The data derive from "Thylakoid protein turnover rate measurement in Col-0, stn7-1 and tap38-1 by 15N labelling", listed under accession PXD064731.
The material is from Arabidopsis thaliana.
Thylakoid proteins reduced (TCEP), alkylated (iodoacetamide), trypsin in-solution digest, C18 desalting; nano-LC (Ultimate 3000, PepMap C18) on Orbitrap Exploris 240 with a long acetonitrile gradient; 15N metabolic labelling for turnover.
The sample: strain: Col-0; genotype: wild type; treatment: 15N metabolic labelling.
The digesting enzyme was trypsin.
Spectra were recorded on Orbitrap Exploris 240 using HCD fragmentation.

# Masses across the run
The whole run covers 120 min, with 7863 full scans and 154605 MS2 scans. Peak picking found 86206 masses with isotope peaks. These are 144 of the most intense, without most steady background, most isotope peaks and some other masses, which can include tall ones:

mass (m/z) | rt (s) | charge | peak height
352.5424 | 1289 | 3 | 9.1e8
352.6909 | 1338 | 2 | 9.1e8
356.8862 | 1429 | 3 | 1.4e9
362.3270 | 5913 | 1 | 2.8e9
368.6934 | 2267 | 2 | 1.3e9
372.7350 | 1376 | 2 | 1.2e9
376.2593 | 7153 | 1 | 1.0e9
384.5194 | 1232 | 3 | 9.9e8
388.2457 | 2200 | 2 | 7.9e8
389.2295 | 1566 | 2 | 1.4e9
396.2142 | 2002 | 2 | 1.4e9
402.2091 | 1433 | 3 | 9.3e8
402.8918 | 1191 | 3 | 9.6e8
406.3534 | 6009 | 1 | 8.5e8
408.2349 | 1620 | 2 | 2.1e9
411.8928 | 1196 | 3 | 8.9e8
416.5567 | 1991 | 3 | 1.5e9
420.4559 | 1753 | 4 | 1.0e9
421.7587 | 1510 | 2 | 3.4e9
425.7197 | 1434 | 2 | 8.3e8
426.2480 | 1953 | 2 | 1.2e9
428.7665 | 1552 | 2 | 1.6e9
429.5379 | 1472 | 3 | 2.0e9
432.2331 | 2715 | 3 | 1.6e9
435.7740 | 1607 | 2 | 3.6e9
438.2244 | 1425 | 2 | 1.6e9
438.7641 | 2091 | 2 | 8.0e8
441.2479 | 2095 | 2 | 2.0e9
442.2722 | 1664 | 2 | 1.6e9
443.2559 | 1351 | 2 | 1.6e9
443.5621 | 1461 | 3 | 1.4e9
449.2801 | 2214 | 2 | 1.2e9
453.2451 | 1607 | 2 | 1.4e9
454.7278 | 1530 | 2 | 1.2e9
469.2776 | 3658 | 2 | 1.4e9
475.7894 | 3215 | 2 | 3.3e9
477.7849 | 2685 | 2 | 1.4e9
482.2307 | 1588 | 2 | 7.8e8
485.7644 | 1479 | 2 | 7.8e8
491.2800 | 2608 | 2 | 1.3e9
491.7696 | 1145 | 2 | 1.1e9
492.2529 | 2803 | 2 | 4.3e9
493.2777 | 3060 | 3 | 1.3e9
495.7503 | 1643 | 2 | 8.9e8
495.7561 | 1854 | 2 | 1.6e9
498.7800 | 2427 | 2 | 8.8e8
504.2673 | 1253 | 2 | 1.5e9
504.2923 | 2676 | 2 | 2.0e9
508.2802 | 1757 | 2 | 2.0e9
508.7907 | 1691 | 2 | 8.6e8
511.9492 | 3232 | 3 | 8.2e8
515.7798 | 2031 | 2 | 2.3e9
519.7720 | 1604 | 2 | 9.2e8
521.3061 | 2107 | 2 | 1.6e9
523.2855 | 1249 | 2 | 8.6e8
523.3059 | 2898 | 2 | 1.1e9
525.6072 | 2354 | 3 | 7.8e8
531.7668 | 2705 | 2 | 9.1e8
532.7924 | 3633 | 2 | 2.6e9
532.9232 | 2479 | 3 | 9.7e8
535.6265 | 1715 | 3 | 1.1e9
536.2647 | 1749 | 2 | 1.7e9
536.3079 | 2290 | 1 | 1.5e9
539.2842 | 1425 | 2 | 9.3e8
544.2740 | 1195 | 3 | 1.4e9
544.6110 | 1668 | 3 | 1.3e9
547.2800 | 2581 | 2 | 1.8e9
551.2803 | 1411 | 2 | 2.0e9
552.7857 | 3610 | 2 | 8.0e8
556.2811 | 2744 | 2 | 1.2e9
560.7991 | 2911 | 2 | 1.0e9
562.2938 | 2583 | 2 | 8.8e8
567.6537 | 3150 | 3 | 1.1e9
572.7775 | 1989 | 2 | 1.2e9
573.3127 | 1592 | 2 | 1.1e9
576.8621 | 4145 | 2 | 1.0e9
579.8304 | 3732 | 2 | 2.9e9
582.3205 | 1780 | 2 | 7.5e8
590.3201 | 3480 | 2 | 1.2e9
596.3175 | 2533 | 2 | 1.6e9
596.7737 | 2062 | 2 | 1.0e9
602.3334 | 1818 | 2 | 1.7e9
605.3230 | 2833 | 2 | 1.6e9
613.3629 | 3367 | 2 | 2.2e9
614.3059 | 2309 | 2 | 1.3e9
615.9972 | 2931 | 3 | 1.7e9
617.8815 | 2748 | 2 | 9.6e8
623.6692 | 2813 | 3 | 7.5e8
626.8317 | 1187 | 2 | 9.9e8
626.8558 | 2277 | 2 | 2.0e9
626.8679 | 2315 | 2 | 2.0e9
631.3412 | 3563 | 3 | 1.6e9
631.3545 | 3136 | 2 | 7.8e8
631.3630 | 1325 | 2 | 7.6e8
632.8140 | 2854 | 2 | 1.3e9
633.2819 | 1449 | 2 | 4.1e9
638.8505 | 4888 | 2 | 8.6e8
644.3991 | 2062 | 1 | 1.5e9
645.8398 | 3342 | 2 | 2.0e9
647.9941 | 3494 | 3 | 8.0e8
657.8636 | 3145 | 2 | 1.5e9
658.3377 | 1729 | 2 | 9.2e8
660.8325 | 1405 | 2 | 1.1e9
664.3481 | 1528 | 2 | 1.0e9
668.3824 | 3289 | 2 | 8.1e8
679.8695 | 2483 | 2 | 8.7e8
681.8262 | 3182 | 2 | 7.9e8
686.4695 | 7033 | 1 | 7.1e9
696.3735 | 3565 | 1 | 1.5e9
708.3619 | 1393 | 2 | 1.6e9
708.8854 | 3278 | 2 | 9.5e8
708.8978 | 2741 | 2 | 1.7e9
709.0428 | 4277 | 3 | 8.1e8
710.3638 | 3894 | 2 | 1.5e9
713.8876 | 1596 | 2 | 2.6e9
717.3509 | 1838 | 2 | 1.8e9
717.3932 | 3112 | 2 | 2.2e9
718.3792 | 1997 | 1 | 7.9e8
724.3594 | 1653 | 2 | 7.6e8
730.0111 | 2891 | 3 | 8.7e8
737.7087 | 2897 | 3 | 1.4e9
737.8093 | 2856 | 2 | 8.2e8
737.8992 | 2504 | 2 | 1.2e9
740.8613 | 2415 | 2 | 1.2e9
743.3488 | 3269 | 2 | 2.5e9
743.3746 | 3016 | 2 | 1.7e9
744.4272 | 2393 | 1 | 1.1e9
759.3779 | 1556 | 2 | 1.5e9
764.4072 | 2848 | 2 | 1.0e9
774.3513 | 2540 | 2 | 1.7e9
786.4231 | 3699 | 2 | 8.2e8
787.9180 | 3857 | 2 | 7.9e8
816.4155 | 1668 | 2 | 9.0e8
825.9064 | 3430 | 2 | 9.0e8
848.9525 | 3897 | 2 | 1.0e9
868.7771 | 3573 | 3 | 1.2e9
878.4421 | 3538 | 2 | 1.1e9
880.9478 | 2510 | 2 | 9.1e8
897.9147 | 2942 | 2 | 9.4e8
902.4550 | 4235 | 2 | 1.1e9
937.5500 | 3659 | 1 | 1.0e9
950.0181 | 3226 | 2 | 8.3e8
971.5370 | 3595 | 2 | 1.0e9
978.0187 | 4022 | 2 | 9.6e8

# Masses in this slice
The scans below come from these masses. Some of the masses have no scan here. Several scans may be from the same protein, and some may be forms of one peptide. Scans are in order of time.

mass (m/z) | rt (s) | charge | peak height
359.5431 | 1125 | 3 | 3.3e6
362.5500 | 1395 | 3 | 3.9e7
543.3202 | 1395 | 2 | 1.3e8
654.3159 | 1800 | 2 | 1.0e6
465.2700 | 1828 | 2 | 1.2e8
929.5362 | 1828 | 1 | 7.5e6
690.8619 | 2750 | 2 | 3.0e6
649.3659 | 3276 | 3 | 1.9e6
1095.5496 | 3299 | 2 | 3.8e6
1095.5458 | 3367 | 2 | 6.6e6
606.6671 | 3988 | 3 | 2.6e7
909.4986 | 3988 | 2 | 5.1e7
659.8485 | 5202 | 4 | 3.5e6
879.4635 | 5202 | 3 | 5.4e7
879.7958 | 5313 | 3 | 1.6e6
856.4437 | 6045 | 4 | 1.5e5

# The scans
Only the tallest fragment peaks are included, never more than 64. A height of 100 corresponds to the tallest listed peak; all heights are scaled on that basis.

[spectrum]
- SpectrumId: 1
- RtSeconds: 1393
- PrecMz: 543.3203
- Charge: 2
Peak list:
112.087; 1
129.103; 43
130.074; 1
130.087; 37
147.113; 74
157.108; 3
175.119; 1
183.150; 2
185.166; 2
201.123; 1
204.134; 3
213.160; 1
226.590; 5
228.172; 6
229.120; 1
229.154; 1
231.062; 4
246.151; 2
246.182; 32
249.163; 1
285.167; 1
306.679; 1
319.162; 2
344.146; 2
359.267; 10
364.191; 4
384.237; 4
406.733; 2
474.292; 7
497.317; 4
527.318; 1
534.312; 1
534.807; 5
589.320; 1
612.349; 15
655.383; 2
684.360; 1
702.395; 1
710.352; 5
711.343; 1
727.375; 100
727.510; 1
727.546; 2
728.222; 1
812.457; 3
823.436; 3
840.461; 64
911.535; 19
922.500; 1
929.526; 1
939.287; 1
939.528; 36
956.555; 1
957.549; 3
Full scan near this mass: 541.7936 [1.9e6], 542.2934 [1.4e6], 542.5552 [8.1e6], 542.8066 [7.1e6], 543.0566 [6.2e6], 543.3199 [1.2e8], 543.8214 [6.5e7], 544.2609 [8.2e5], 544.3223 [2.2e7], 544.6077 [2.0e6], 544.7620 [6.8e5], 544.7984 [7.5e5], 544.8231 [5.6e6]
Top candidate: RQVIDDIVK
Reliability: near certain
Runners-up: none found
Source protein: ATP synthase subunit delta, chloroplastic (ATPD, Q9SSS9)
Annotated peaks: 112.087 imm. R-NH3 | 129.103 y1-H2O | 130.087 y1-NH3 | 147.113 y1 | 185.166 internal-VI-CO | 201.123 internal-ID-CO | 213.160 internal-VI | 228.172 y2-H2O | 229.120 internal-ID | 229.154 y2-NH3 | 231.062 internal-DD | 246.182 y2 | 249.163 b4^2+ | 285.167 b2 | 306.679 b5^2+ | 344.146 internal-IDD | 359.267 y3 | 364.191 b6^2+ | 384.237 b3 | 474.292 y4 | 497.317 b4 | 534.312 prec-H2O^2+ | 534.807 prec-NH3^2+ | 589.320 y5 | 612.349 b5 | 710.352 b6-NH3 | 727.375 b6 | 823.436 b7-NH3 | 840.461 b7 | 911.535 a8 | 922.500 b8-NH3 | 929.526 y8 | 939.528 b8

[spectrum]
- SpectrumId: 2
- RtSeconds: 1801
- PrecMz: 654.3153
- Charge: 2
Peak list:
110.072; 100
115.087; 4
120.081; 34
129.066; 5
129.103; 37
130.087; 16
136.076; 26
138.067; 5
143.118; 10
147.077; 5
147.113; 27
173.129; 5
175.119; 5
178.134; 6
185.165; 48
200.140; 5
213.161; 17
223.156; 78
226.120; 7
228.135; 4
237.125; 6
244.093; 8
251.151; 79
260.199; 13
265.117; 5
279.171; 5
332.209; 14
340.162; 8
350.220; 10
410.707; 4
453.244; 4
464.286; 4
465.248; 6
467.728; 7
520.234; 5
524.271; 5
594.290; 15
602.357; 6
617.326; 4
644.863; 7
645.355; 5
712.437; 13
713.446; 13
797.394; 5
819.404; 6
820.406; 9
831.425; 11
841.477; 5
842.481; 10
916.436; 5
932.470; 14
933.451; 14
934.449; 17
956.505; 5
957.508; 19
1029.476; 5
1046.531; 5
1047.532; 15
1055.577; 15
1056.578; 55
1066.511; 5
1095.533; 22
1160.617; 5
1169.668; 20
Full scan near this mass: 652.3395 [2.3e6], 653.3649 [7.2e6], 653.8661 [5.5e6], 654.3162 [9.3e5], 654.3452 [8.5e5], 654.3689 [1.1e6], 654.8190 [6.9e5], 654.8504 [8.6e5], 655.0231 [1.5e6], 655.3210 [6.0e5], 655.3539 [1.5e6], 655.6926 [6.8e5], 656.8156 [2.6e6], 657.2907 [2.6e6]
Top candidate: SSSLQSHTSNFL
Reliability: long shot
Runners-up: none found
Source protein: ATP synthase subunit delta, chloroplastic (ATPD, Q9SSS9), if the peptide is right
Annotated peaks: 110.072 imm. H | 120.081 imm. F | 147.077 a2 | 244.093 b3-H2O | 279.171 y2 | 933.451 y8 | 1029.476 b10 | 1046.531 y9

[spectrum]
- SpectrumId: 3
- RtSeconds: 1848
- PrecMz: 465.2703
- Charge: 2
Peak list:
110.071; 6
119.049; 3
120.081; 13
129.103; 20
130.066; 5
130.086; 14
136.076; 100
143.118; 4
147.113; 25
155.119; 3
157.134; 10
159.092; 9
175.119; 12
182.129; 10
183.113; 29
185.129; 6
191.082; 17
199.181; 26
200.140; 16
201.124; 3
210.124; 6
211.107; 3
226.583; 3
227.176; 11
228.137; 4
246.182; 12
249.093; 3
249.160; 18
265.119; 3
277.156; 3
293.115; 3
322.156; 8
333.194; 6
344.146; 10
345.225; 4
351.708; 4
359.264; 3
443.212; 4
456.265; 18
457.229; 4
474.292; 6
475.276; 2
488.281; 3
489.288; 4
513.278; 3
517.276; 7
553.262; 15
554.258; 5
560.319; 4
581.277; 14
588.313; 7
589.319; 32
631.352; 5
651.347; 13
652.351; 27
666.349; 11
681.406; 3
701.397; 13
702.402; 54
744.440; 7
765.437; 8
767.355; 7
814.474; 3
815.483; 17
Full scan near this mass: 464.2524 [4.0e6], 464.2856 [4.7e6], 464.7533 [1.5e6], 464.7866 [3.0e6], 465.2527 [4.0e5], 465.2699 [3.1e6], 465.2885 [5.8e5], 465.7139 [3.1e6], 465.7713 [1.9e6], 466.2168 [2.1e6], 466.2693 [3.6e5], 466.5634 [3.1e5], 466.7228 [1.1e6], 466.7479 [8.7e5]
Compared with scan 1, the neutral mass is about 156.10 Da lighter. The peaks in common include that scan's y1, y2, y3, y4 and y5. Shifted by that mass: scan 1's b3 to 228.137 (b2 here).
Top candidate: QVIDDIVK
Reliability: near certain
Runners-up: none found
Source protein: ATP synthase subunit delta, chloroplastic (ATPD, Q9SSS9)
Annotated peaks: 129.103 y1-H2O | 130.086 y1-NH3 | 147.113 y1 | 200.140 a2 | 210.124 b2-H2O | 211.107 b2-NH3 | 228.137 b2 | 246.182 y2 | 344.146 internal-IDD | 351.708 y6^2+ | 359.264 y3 | 443.212 internal-VIDD | 456.265 prec-H2O^2+ | 457.229 internal-IDDI | 474.292 y4 | 553.262 b5-H2O | 589.319 y5 | 666.349 b6-H2O | 702.402 y6

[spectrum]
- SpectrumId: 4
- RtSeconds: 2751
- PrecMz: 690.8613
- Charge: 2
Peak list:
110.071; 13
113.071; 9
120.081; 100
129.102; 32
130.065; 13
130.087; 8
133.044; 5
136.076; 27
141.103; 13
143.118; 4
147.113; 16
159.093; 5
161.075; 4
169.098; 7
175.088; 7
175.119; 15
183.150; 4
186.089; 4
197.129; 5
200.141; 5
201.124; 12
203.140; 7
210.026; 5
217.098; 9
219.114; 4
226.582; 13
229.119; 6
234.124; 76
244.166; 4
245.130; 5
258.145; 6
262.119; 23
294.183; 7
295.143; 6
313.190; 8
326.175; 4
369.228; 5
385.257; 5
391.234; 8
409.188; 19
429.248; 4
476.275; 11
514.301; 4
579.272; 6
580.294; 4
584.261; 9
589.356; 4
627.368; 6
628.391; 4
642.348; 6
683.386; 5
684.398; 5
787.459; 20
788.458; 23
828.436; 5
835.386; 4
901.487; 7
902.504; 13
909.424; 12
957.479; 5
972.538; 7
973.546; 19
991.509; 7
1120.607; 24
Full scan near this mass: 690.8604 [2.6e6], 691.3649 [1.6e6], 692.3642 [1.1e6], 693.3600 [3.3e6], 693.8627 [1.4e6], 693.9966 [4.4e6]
Top candidate: NFFANPTITVEK
Reliability: near certain
Runners-up: none found
Source protein: ATP synthase subunit delta, chloroplastic (ATPD, Q9SSS9)
Annotated peaks: 120.081 imm. F | 129.102 y1-H2O | 130.087 y1-NH3 | 147.113 y1 | 234.124 a2 | 258.145 y2-H2O | 262.119 b2 | 409.188 b3 | 476.275 y4 | 589.356 y5 | 787.459 y7 | 972.538 y9

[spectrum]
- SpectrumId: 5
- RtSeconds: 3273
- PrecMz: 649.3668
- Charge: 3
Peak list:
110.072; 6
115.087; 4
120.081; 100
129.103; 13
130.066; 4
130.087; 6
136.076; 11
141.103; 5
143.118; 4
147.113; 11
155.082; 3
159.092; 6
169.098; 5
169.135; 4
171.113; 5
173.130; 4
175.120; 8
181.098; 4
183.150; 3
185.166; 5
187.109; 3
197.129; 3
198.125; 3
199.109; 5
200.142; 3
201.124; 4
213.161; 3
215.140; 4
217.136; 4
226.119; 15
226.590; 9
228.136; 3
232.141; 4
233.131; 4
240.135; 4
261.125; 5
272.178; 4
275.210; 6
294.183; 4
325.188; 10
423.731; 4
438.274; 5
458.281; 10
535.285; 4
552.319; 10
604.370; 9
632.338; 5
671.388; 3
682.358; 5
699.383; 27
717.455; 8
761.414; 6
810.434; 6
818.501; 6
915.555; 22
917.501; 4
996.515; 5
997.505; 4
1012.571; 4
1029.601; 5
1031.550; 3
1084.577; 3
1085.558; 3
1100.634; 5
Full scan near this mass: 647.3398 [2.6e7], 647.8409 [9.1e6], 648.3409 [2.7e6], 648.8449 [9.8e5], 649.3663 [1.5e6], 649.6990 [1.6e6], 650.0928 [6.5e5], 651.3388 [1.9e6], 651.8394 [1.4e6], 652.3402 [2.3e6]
Top candidate: PQVLNFFANPTITVEKK
Reliability: near certain
Runners-up: none found
Source protein: ATP synthase subunit delta, chloroplastic (ATPD, Q9SSS9)
Annotated peaks: 120.081 imm. F | 129.103 y1-H2O | 130.087 y1-NH3 | 147.113 y1 | 171.113 internal-PT-CO | 173.130 internal-TV-CO | 181.098 internal-PT-H2O | 185.166 internal-VL-CO | 197.129 internal-TI-H2O | 198.125 a2 | 199.109 internal-PT | 200.142 internal-QV-CO | 201.124 internal-TV | 213.161 internal-VL | 215.140 internal-TI | 226.119 b2 | 228.136 internal-QV | 275.210 y2 | 325.188 b3 | 438.274 b4 | 458.281 y8^2+ | 535.285 b5-NH3 | 552.319 b5 | 604.370 y5 | 671.388 a6 | 682.358 b6-NH3 | 699.383 b6 | 717.455 y6 | 818.501 y7 | 915.555 y8 | 917.501 b8 | 1012.571 y9-NH3 | 1029.601 y9 | 1031.550 b9 | 1100.634 y10

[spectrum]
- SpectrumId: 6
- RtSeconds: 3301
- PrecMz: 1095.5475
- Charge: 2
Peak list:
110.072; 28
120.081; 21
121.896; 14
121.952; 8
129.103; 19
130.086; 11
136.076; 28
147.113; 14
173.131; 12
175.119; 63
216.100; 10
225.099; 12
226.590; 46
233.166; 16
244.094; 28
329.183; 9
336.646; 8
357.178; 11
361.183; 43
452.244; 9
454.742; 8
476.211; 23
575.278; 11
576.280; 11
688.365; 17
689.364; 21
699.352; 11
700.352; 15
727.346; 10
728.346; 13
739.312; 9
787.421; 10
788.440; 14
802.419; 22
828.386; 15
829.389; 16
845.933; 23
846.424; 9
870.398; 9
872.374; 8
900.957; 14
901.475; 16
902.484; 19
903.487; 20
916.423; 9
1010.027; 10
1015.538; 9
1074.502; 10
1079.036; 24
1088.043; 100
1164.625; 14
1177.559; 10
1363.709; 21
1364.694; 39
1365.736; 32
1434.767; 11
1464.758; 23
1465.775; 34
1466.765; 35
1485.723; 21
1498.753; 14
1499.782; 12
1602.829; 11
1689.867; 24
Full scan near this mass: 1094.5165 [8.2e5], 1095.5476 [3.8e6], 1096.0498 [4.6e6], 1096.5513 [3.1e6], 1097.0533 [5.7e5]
Top candidate: SSSLQSHTSNFLNVLVDAN[Deamidated]R
Reliability: very likely
Runners-up: none found
Source protein: ATP synthase subunit delta, chloroplastic (ATPD, Q9SSS9)
Annotated peaks: 110.072 imm. H | 120.081 imm. F | 175.119 y1 | 244.094 b3-H2O | 329.183 internal-SLQ | 357.178 b4-H2O | 361.183 y3 | 476.211 y4 | 575.278 y5 | 688.365 y6 | 727.346 b7 | 828.386 b8 | 901.475 y8 | 902.484 y8 isotope | 903.487 y8 2nd isotope

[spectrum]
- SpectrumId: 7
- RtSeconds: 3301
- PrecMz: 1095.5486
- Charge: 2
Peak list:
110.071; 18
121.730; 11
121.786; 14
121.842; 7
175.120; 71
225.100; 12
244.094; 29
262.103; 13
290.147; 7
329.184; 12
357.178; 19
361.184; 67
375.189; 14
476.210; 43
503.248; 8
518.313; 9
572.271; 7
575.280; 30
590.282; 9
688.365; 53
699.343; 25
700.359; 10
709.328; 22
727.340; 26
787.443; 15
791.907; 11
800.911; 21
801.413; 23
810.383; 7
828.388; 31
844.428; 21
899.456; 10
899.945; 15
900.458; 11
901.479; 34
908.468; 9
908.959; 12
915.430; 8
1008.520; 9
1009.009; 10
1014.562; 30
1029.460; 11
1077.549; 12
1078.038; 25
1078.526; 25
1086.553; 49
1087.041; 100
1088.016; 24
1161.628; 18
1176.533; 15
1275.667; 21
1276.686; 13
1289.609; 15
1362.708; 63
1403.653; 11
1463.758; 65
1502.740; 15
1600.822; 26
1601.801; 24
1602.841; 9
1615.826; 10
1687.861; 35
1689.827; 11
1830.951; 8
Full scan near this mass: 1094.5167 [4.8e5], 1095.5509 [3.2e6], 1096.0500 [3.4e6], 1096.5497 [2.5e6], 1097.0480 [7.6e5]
The same precursor as scan 6 and at about the same time. Shared peaks include that scan's b7, b8, y1, y3, y4, y5, y6 and y8.
Top candidate: SSSLQSHTSNFLNVLVDAN[Deamidated]R
Reliability: near certain
Runners-up: none found
Source protein: ATP synthase subunit delta, chloroplastic (ATPD, Q9SSS9)
Annotated peaks: 110.071 imm. H | 175.120 y1 | 225.100 internal-SH | 244.094 b3-H2O | 262.103 b3 | 290.147 y2 | 329.184 internal-SLQ | 357.178 b4-H2O | 361.184 y3 | 375.189 b4 | 476.210 y4 | 503.248 b5 | 572.271 b6-H2O | 575.280 y5 | 590.282 b6 | 688.365 y6 | 699.343 a7 | 709.328 b7-H2O | 727.340 b7 | 787.443 y7 | 791.907 y14-H2O^2+ | 800.911 y14^2+ | 801.413 y14^2+ isotope | 810.383 b8-H2O | 828.388 b8 | 844.428 y15^2+ | 899.456 y16-H2O^2+ | 899.945 y16-NH3^2+ | 901.479 y8 | 915.430 b9 | 1008.520 y18^2+ | 1014.562 y9 | 1029.460 b10 | 1086.553 prec-H2O^2+ | 1087.041 prec-NH3^2+ | 1161.628 y10 | 1176.533 b11 | 1275.667 y11 | 1289.609 b12 | 1362.708 y12 | 1403.653 b13 | 1463.758 y13 | 1502.740 b14 | 1600.822 y14 | 1615.826 b15 | 1687.861 y15

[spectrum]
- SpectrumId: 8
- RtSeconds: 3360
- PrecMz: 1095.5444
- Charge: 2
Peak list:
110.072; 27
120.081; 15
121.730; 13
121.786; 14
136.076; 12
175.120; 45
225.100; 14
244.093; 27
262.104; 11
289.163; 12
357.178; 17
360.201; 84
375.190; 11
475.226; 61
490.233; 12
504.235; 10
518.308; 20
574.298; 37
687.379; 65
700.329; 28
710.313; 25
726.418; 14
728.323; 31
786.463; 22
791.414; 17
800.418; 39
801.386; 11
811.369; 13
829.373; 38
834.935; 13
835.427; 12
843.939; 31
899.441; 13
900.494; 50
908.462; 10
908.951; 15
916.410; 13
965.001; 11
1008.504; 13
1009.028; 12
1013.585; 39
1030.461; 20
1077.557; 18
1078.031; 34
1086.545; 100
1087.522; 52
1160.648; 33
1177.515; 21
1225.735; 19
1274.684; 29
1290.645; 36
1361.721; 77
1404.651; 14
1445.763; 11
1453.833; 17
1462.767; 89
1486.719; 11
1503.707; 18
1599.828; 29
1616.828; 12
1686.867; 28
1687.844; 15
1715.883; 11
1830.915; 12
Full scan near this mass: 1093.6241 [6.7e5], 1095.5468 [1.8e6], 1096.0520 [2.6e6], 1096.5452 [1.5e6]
Same precursor as scan 7. A modification may sit on another residue here, which would move the fragments between the two sites. Recurring here: scan 7's b3, b4 and y1.
Top candidate: SSSLQ[Deamidated]SHTSNFLNVLVDANR
Reliability: near certain
Runners-up: none found
Source protein: ATP synthase subunit delta, chloroplastic (ATPD, Q9SSS9)
Annotated peaks: 110.072 imm. H | 120.081 imm. F | 175.120 y1 | 225.100 internal-SH | 244.093 b3-H2O | 262.104 b3 | 289.163 y2 | 357.178 b4-H2O | 360.201 y3 | 375.190 b4 | 475.226 y4 | 504.235 b5 | 574.298 y5 | 687.379 y6 | 700.329 a7 | 710.313 b7-H2O | 728.323 b7 | 786.463 y7 | 791.414 y14-H2O^2+ | 800.418 y14^2+ | 811.369 b8-H2O | 829.373 b8 | 834.935 y15-H2O^2+ | 835.427 y15-NH3^2+ | 843.939 y15^2+ | 899.441 y16-H2O^2+ | 900.494 y8 | 908.462 y16^2+ | 916.410 b9 | 965.001 y17^2+ | 1008.504 b19^2+ | 1013.585 y9 | 1030.461 b10 | 1086.545 prec-H2O^2+ | 1160.648 y10 | 1177.515 b11 | 1274.684 y11 | 1361.721 y12 | 1404.651 b13 | 1445.763 y13-NH3 | 1462.767 y13 | 1503.707 b14 | 1599.828 y14 | 1616.828 b15 | 1686.867 y15 | 1715.883 b16 | 1830.915 b17

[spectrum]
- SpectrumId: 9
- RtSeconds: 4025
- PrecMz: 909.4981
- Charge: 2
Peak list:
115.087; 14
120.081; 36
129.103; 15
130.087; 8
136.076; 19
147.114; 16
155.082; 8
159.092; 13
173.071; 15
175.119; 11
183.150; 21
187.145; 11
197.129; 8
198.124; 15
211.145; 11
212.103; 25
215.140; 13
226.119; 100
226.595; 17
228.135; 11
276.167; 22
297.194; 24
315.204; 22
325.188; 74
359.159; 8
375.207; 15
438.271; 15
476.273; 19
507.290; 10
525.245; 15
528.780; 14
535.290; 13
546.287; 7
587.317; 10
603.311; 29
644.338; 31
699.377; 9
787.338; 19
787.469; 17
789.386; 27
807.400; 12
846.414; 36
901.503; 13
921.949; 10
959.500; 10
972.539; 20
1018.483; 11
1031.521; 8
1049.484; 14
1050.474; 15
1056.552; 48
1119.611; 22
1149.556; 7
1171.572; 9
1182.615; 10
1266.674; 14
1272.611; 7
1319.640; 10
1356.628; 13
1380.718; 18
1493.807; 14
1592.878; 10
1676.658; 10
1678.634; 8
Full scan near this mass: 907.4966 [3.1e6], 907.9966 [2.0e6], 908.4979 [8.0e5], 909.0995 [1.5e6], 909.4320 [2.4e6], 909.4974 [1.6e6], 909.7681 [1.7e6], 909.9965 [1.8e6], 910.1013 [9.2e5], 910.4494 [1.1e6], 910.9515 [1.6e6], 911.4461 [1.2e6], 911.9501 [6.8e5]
Against scan 5, this peptide measures about 128.10 Da lighter. Recurring here: that scan's b2, b3, b4, b6 and y1. Moved by the same mass: that scan's y5 to 476.273 (y4 here), y8 to 787.469 (y7 here), y9 to 901.503 (y8 here), y10 to 972.539 (y9 here).
Top candidate: PQVLNFFANPTITVEK
Reliability: near certain
Runners-up: none found
Source protein: ATP synthase subunit delta, chloroplastic (ATPD, Q9SSS9)
Annotated peaks: 120.081 imm. F | 129.103 y1-H2O | 130.087 y1-NH3 | 147.114 y1 | 187.145 internal-TI-CO | 197.129 internal-TI-H2O | 198.124 a2 | 212.103 internal-NP | 215.140 internal-TI | 226.119 b2 | 228.135 internal-QV | 297.194 a3 | 325.188 b3 | 438.271 b4 | 476.273 y4 | 535.290 b5-NH3 | 699.377 b6 | 787.469 y7 | 901.503 y8 | 972.539 y9 | 1031.521 b9 | 1119.611 y10 | 1266.674 y11 | 1380.718 y12 | 1493.807 y13 | 1592.878 y14

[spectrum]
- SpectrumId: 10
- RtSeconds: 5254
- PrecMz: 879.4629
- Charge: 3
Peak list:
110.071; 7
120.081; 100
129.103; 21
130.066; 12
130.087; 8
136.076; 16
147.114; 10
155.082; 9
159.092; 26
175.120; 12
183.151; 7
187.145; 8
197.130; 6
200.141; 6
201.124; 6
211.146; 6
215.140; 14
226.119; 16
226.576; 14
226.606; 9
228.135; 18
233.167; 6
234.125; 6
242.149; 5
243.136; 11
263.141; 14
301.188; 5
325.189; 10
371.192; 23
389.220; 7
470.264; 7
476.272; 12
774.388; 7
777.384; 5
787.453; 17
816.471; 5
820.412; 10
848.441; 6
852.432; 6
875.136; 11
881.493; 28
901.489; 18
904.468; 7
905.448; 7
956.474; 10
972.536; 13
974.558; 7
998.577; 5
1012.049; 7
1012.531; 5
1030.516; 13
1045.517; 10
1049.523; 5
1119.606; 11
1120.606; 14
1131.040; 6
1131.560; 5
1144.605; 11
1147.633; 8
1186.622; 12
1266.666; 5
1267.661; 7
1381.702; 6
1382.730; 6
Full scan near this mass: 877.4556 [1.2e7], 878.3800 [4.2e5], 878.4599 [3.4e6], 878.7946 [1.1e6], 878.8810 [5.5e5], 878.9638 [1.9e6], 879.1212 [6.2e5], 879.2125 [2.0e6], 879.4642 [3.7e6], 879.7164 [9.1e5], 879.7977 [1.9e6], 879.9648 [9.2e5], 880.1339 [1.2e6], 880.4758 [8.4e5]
Against scan 9, this peptide measures about 818.39 Da heavier. The peaks in common include that scan's y1, y4, y7, y8, y9, y10 and y11.
Top candidate: LEQVFSDPQVLNFFANPTITVEK
Reliability: very likely
Runners-up: none found
Source protein: ATP synthase subunit delta, chloroplastic (ATPD, Q9SSS9)
Annotated peaks: 120.081 imm. F | 129.103 y1-H2O | 130.066 y2-NH3^2+ | 130.087 y1-NH3 | 147.114 y1 | 215.140 a2 | 243.136 b2 | 325.189 internal-PQV | 371.192 b3 | 470.264 b4 | 476.272 y4 | 787.453 y7 | 901.489 y8 | 972.536 y9 | 1119.606 y10 | 1120.606 y10 isotope | 1266.666 y11 | 1267.661 y11 isotope

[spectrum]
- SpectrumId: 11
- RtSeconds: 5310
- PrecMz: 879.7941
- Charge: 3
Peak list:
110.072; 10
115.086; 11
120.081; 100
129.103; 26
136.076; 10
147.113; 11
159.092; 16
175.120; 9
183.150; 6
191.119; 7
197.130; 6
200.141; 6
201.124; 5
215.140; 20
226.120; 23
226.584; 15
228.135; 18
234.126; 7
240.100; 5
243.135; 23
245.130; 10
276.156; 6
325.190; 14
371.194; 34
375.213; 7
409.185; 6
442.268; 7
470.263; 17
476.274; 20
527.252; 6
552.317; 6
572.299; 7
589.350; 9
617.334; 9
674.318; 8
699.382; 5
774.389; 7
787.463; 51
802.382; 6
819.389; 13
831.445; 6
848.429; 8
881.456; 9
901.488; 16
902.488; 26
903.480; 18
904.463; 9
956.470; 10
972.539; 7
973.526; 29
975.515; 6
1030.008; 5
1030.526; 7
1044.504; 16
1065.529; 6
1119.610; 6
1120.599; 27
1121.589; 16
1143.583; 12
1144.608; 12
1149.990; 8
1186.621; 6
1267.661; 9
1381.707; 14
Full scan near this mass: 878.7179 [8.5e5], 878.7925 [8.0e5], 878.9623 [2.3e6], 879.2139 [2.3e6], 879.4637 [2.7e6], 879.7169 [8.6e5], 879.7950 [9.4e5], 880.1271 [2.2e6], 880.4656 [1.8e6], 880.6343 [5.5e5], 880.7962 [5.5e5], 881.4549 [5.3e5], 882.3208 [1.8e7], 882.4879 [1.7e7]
Relative to scan 10, this peptide measures about 0.99 Da heavier. The peaks in common include that scan's b2, b3, b4, y1, y4 and y7. Moved by the same mass: that scan's y8 to 902.488, y9 to 973.526, y10 to 1120.599, y11 to 1267.661.
Top candidate: LEQVFSDPQVLNFFAN[Deamidated]PTITVEK
Reliability: near certain
Runners-up: none found
Source protein: ATP synthase subunit delta, chloroplastic (ATPD, Q9SSS9)
Annotated peaks: 120.081 imm. F | 129.103 y1-H2O | 147.113 y1 | 200.141 internal-QV-CO | 201.124 internal-TV | 215.140 a2 | 226.120 internal-PQ | 228.135 internal-QV | 243.135 b2 | 276.156 y2 | 325.190 internal-PQV | 371.194 b3 | 442.268 a4 | 470.263 b4 | 476.274 y4 | 552.317 internal-PQVLN | 589.350 y5 | 617.334 b5 | 699.382 internal-PQVLNF | 787.463 y7 | 819.389 b7 | 901.488 y16-NH3^2+ | 902.488 y8 | 973.526 y9 | 1044.504 b9 | 1120.599 y10 | 1143.583 b10 | 1267.661 y11 | 1381.707 y12

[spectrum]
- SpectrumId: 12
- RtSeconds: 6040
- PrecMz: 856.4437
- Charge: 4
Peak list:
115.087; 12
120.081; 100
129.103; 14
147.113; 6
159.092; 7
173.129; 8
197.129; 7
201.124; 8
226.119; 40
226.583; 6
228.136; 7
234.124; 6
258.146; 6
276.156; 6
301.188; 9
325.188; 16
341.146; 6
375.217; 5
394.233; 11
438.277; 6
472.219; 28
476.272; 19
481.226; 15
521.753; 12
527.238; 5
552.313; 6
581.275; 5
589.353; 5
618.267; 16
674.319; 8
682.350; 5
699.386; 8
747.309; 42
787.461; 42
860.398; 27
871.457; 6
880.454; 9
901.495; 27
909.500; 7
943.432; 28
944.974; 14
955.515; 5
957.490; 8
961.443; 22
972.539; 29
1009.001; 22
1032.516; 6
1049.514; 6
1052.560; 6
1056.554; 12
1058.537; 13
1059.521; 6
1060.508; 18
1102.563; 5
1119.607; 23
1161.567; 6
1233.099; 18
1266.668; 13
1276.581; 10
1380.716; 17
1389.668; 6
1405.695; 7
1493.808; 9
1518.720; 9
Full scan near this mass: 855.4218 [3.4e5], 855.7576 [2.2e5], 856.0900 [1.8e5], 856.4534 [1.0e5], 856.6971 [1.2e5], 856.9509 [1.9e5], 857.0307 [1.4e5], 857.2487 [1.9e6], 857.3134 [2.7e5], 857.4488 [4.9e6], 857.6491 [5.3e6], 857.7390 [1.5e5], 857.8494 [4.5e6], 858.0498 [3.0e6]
Relative to scan 10, the neutral mass is about 786.38 Da heavier. Shared peaks include that scan's y1, y4, y7, y8, y9, y10 and y11.
Top candidate: TVTDIEKLEQVFSDPQVLNFFANPTITVEK
Reliability: very likely
Runners-up: none found
Source protein: ATP synthase subunit delta, chloroplastic (ATPD, Q9SSS9)
Annotated peaks: 120.081 imm. F | 129.103 y1-H2O | 147.113 y1 | 173.129 a2 | 201.124 b2 | 258.146 y2-H2O | 276.156 y2 | 325.188 internal-PQV | 341.146 internal-DPQ | 394.233 y7^2+ | 476.272 y4 | 552.313 internal-PQVLN | 589.353 y5 | 682.350 y12-NH3^2+ | 699.386 internal-PQVLNF | 787.461 y7 | 901.495 y8 | 909.500 y16^2+ | 955.515 y9-NH3 | 972.539 y9 | 1119.607 y10 | 1266.668 y11 | 1380.716 y12 | 1493.808 y13

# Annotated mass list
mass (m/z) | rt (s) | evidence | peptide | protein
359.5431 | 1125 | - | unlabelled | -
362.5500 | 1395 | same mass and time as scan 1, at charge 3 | RQVIDDIVK | ATPD
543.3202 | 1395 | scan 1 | RQVIDDIVK | ATPD
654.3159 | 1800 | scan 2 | SSSLQSHTSNFL (only a guess) | ATPD, if the peptide is right
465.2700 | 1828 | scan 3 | QVIDDIVK | ATPD
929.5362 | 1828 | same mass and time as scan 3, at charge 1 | QVIDDIVK | ATPD
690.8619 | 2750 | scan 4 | NFFANPTITVEK | ATPD
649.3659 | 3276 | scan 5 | PQVLNFFANPTITVEKK | ATPD
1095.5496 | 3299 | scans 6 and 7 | SSSLQSHTSNFLNVLVDAN[Deamidated]R | ATPD
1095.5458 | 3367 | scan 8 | SSSLQ[Deamidated]SHTSNFLNVLVDANR | ATPD
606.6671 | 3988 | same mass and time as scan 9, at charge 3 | PQVLNFFANPTITVEK | ATPD
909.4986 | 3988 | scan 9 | PQVLNFFANPTITVEK | ATPD
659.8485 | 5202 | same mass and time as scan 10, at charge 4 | LEQVFSDPQVLNFFANPTITVEK | ATPD
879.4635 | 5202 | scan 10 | LEQVFSDPQVLNFFANPTITVEK | ATPD
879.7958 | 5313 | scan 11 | LEQVFSDPQVLNFFAN[Deamidated]PTITVEK | ATPD
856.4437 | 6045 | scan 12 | TVTDIEKLEQVFSDPQVLNFFANPTITVEK | ATPD

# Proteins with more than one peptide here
- Scans 1, 3, 4, 5, 6, 7, 8, 9, 10, 11 and 12: 8 peptides of ATP synthase subunit delta, chloroplastic (ATPD, Q9SSS9). These scans cover residues 72-131 of its 234 residues. Scan 2 may belong here too.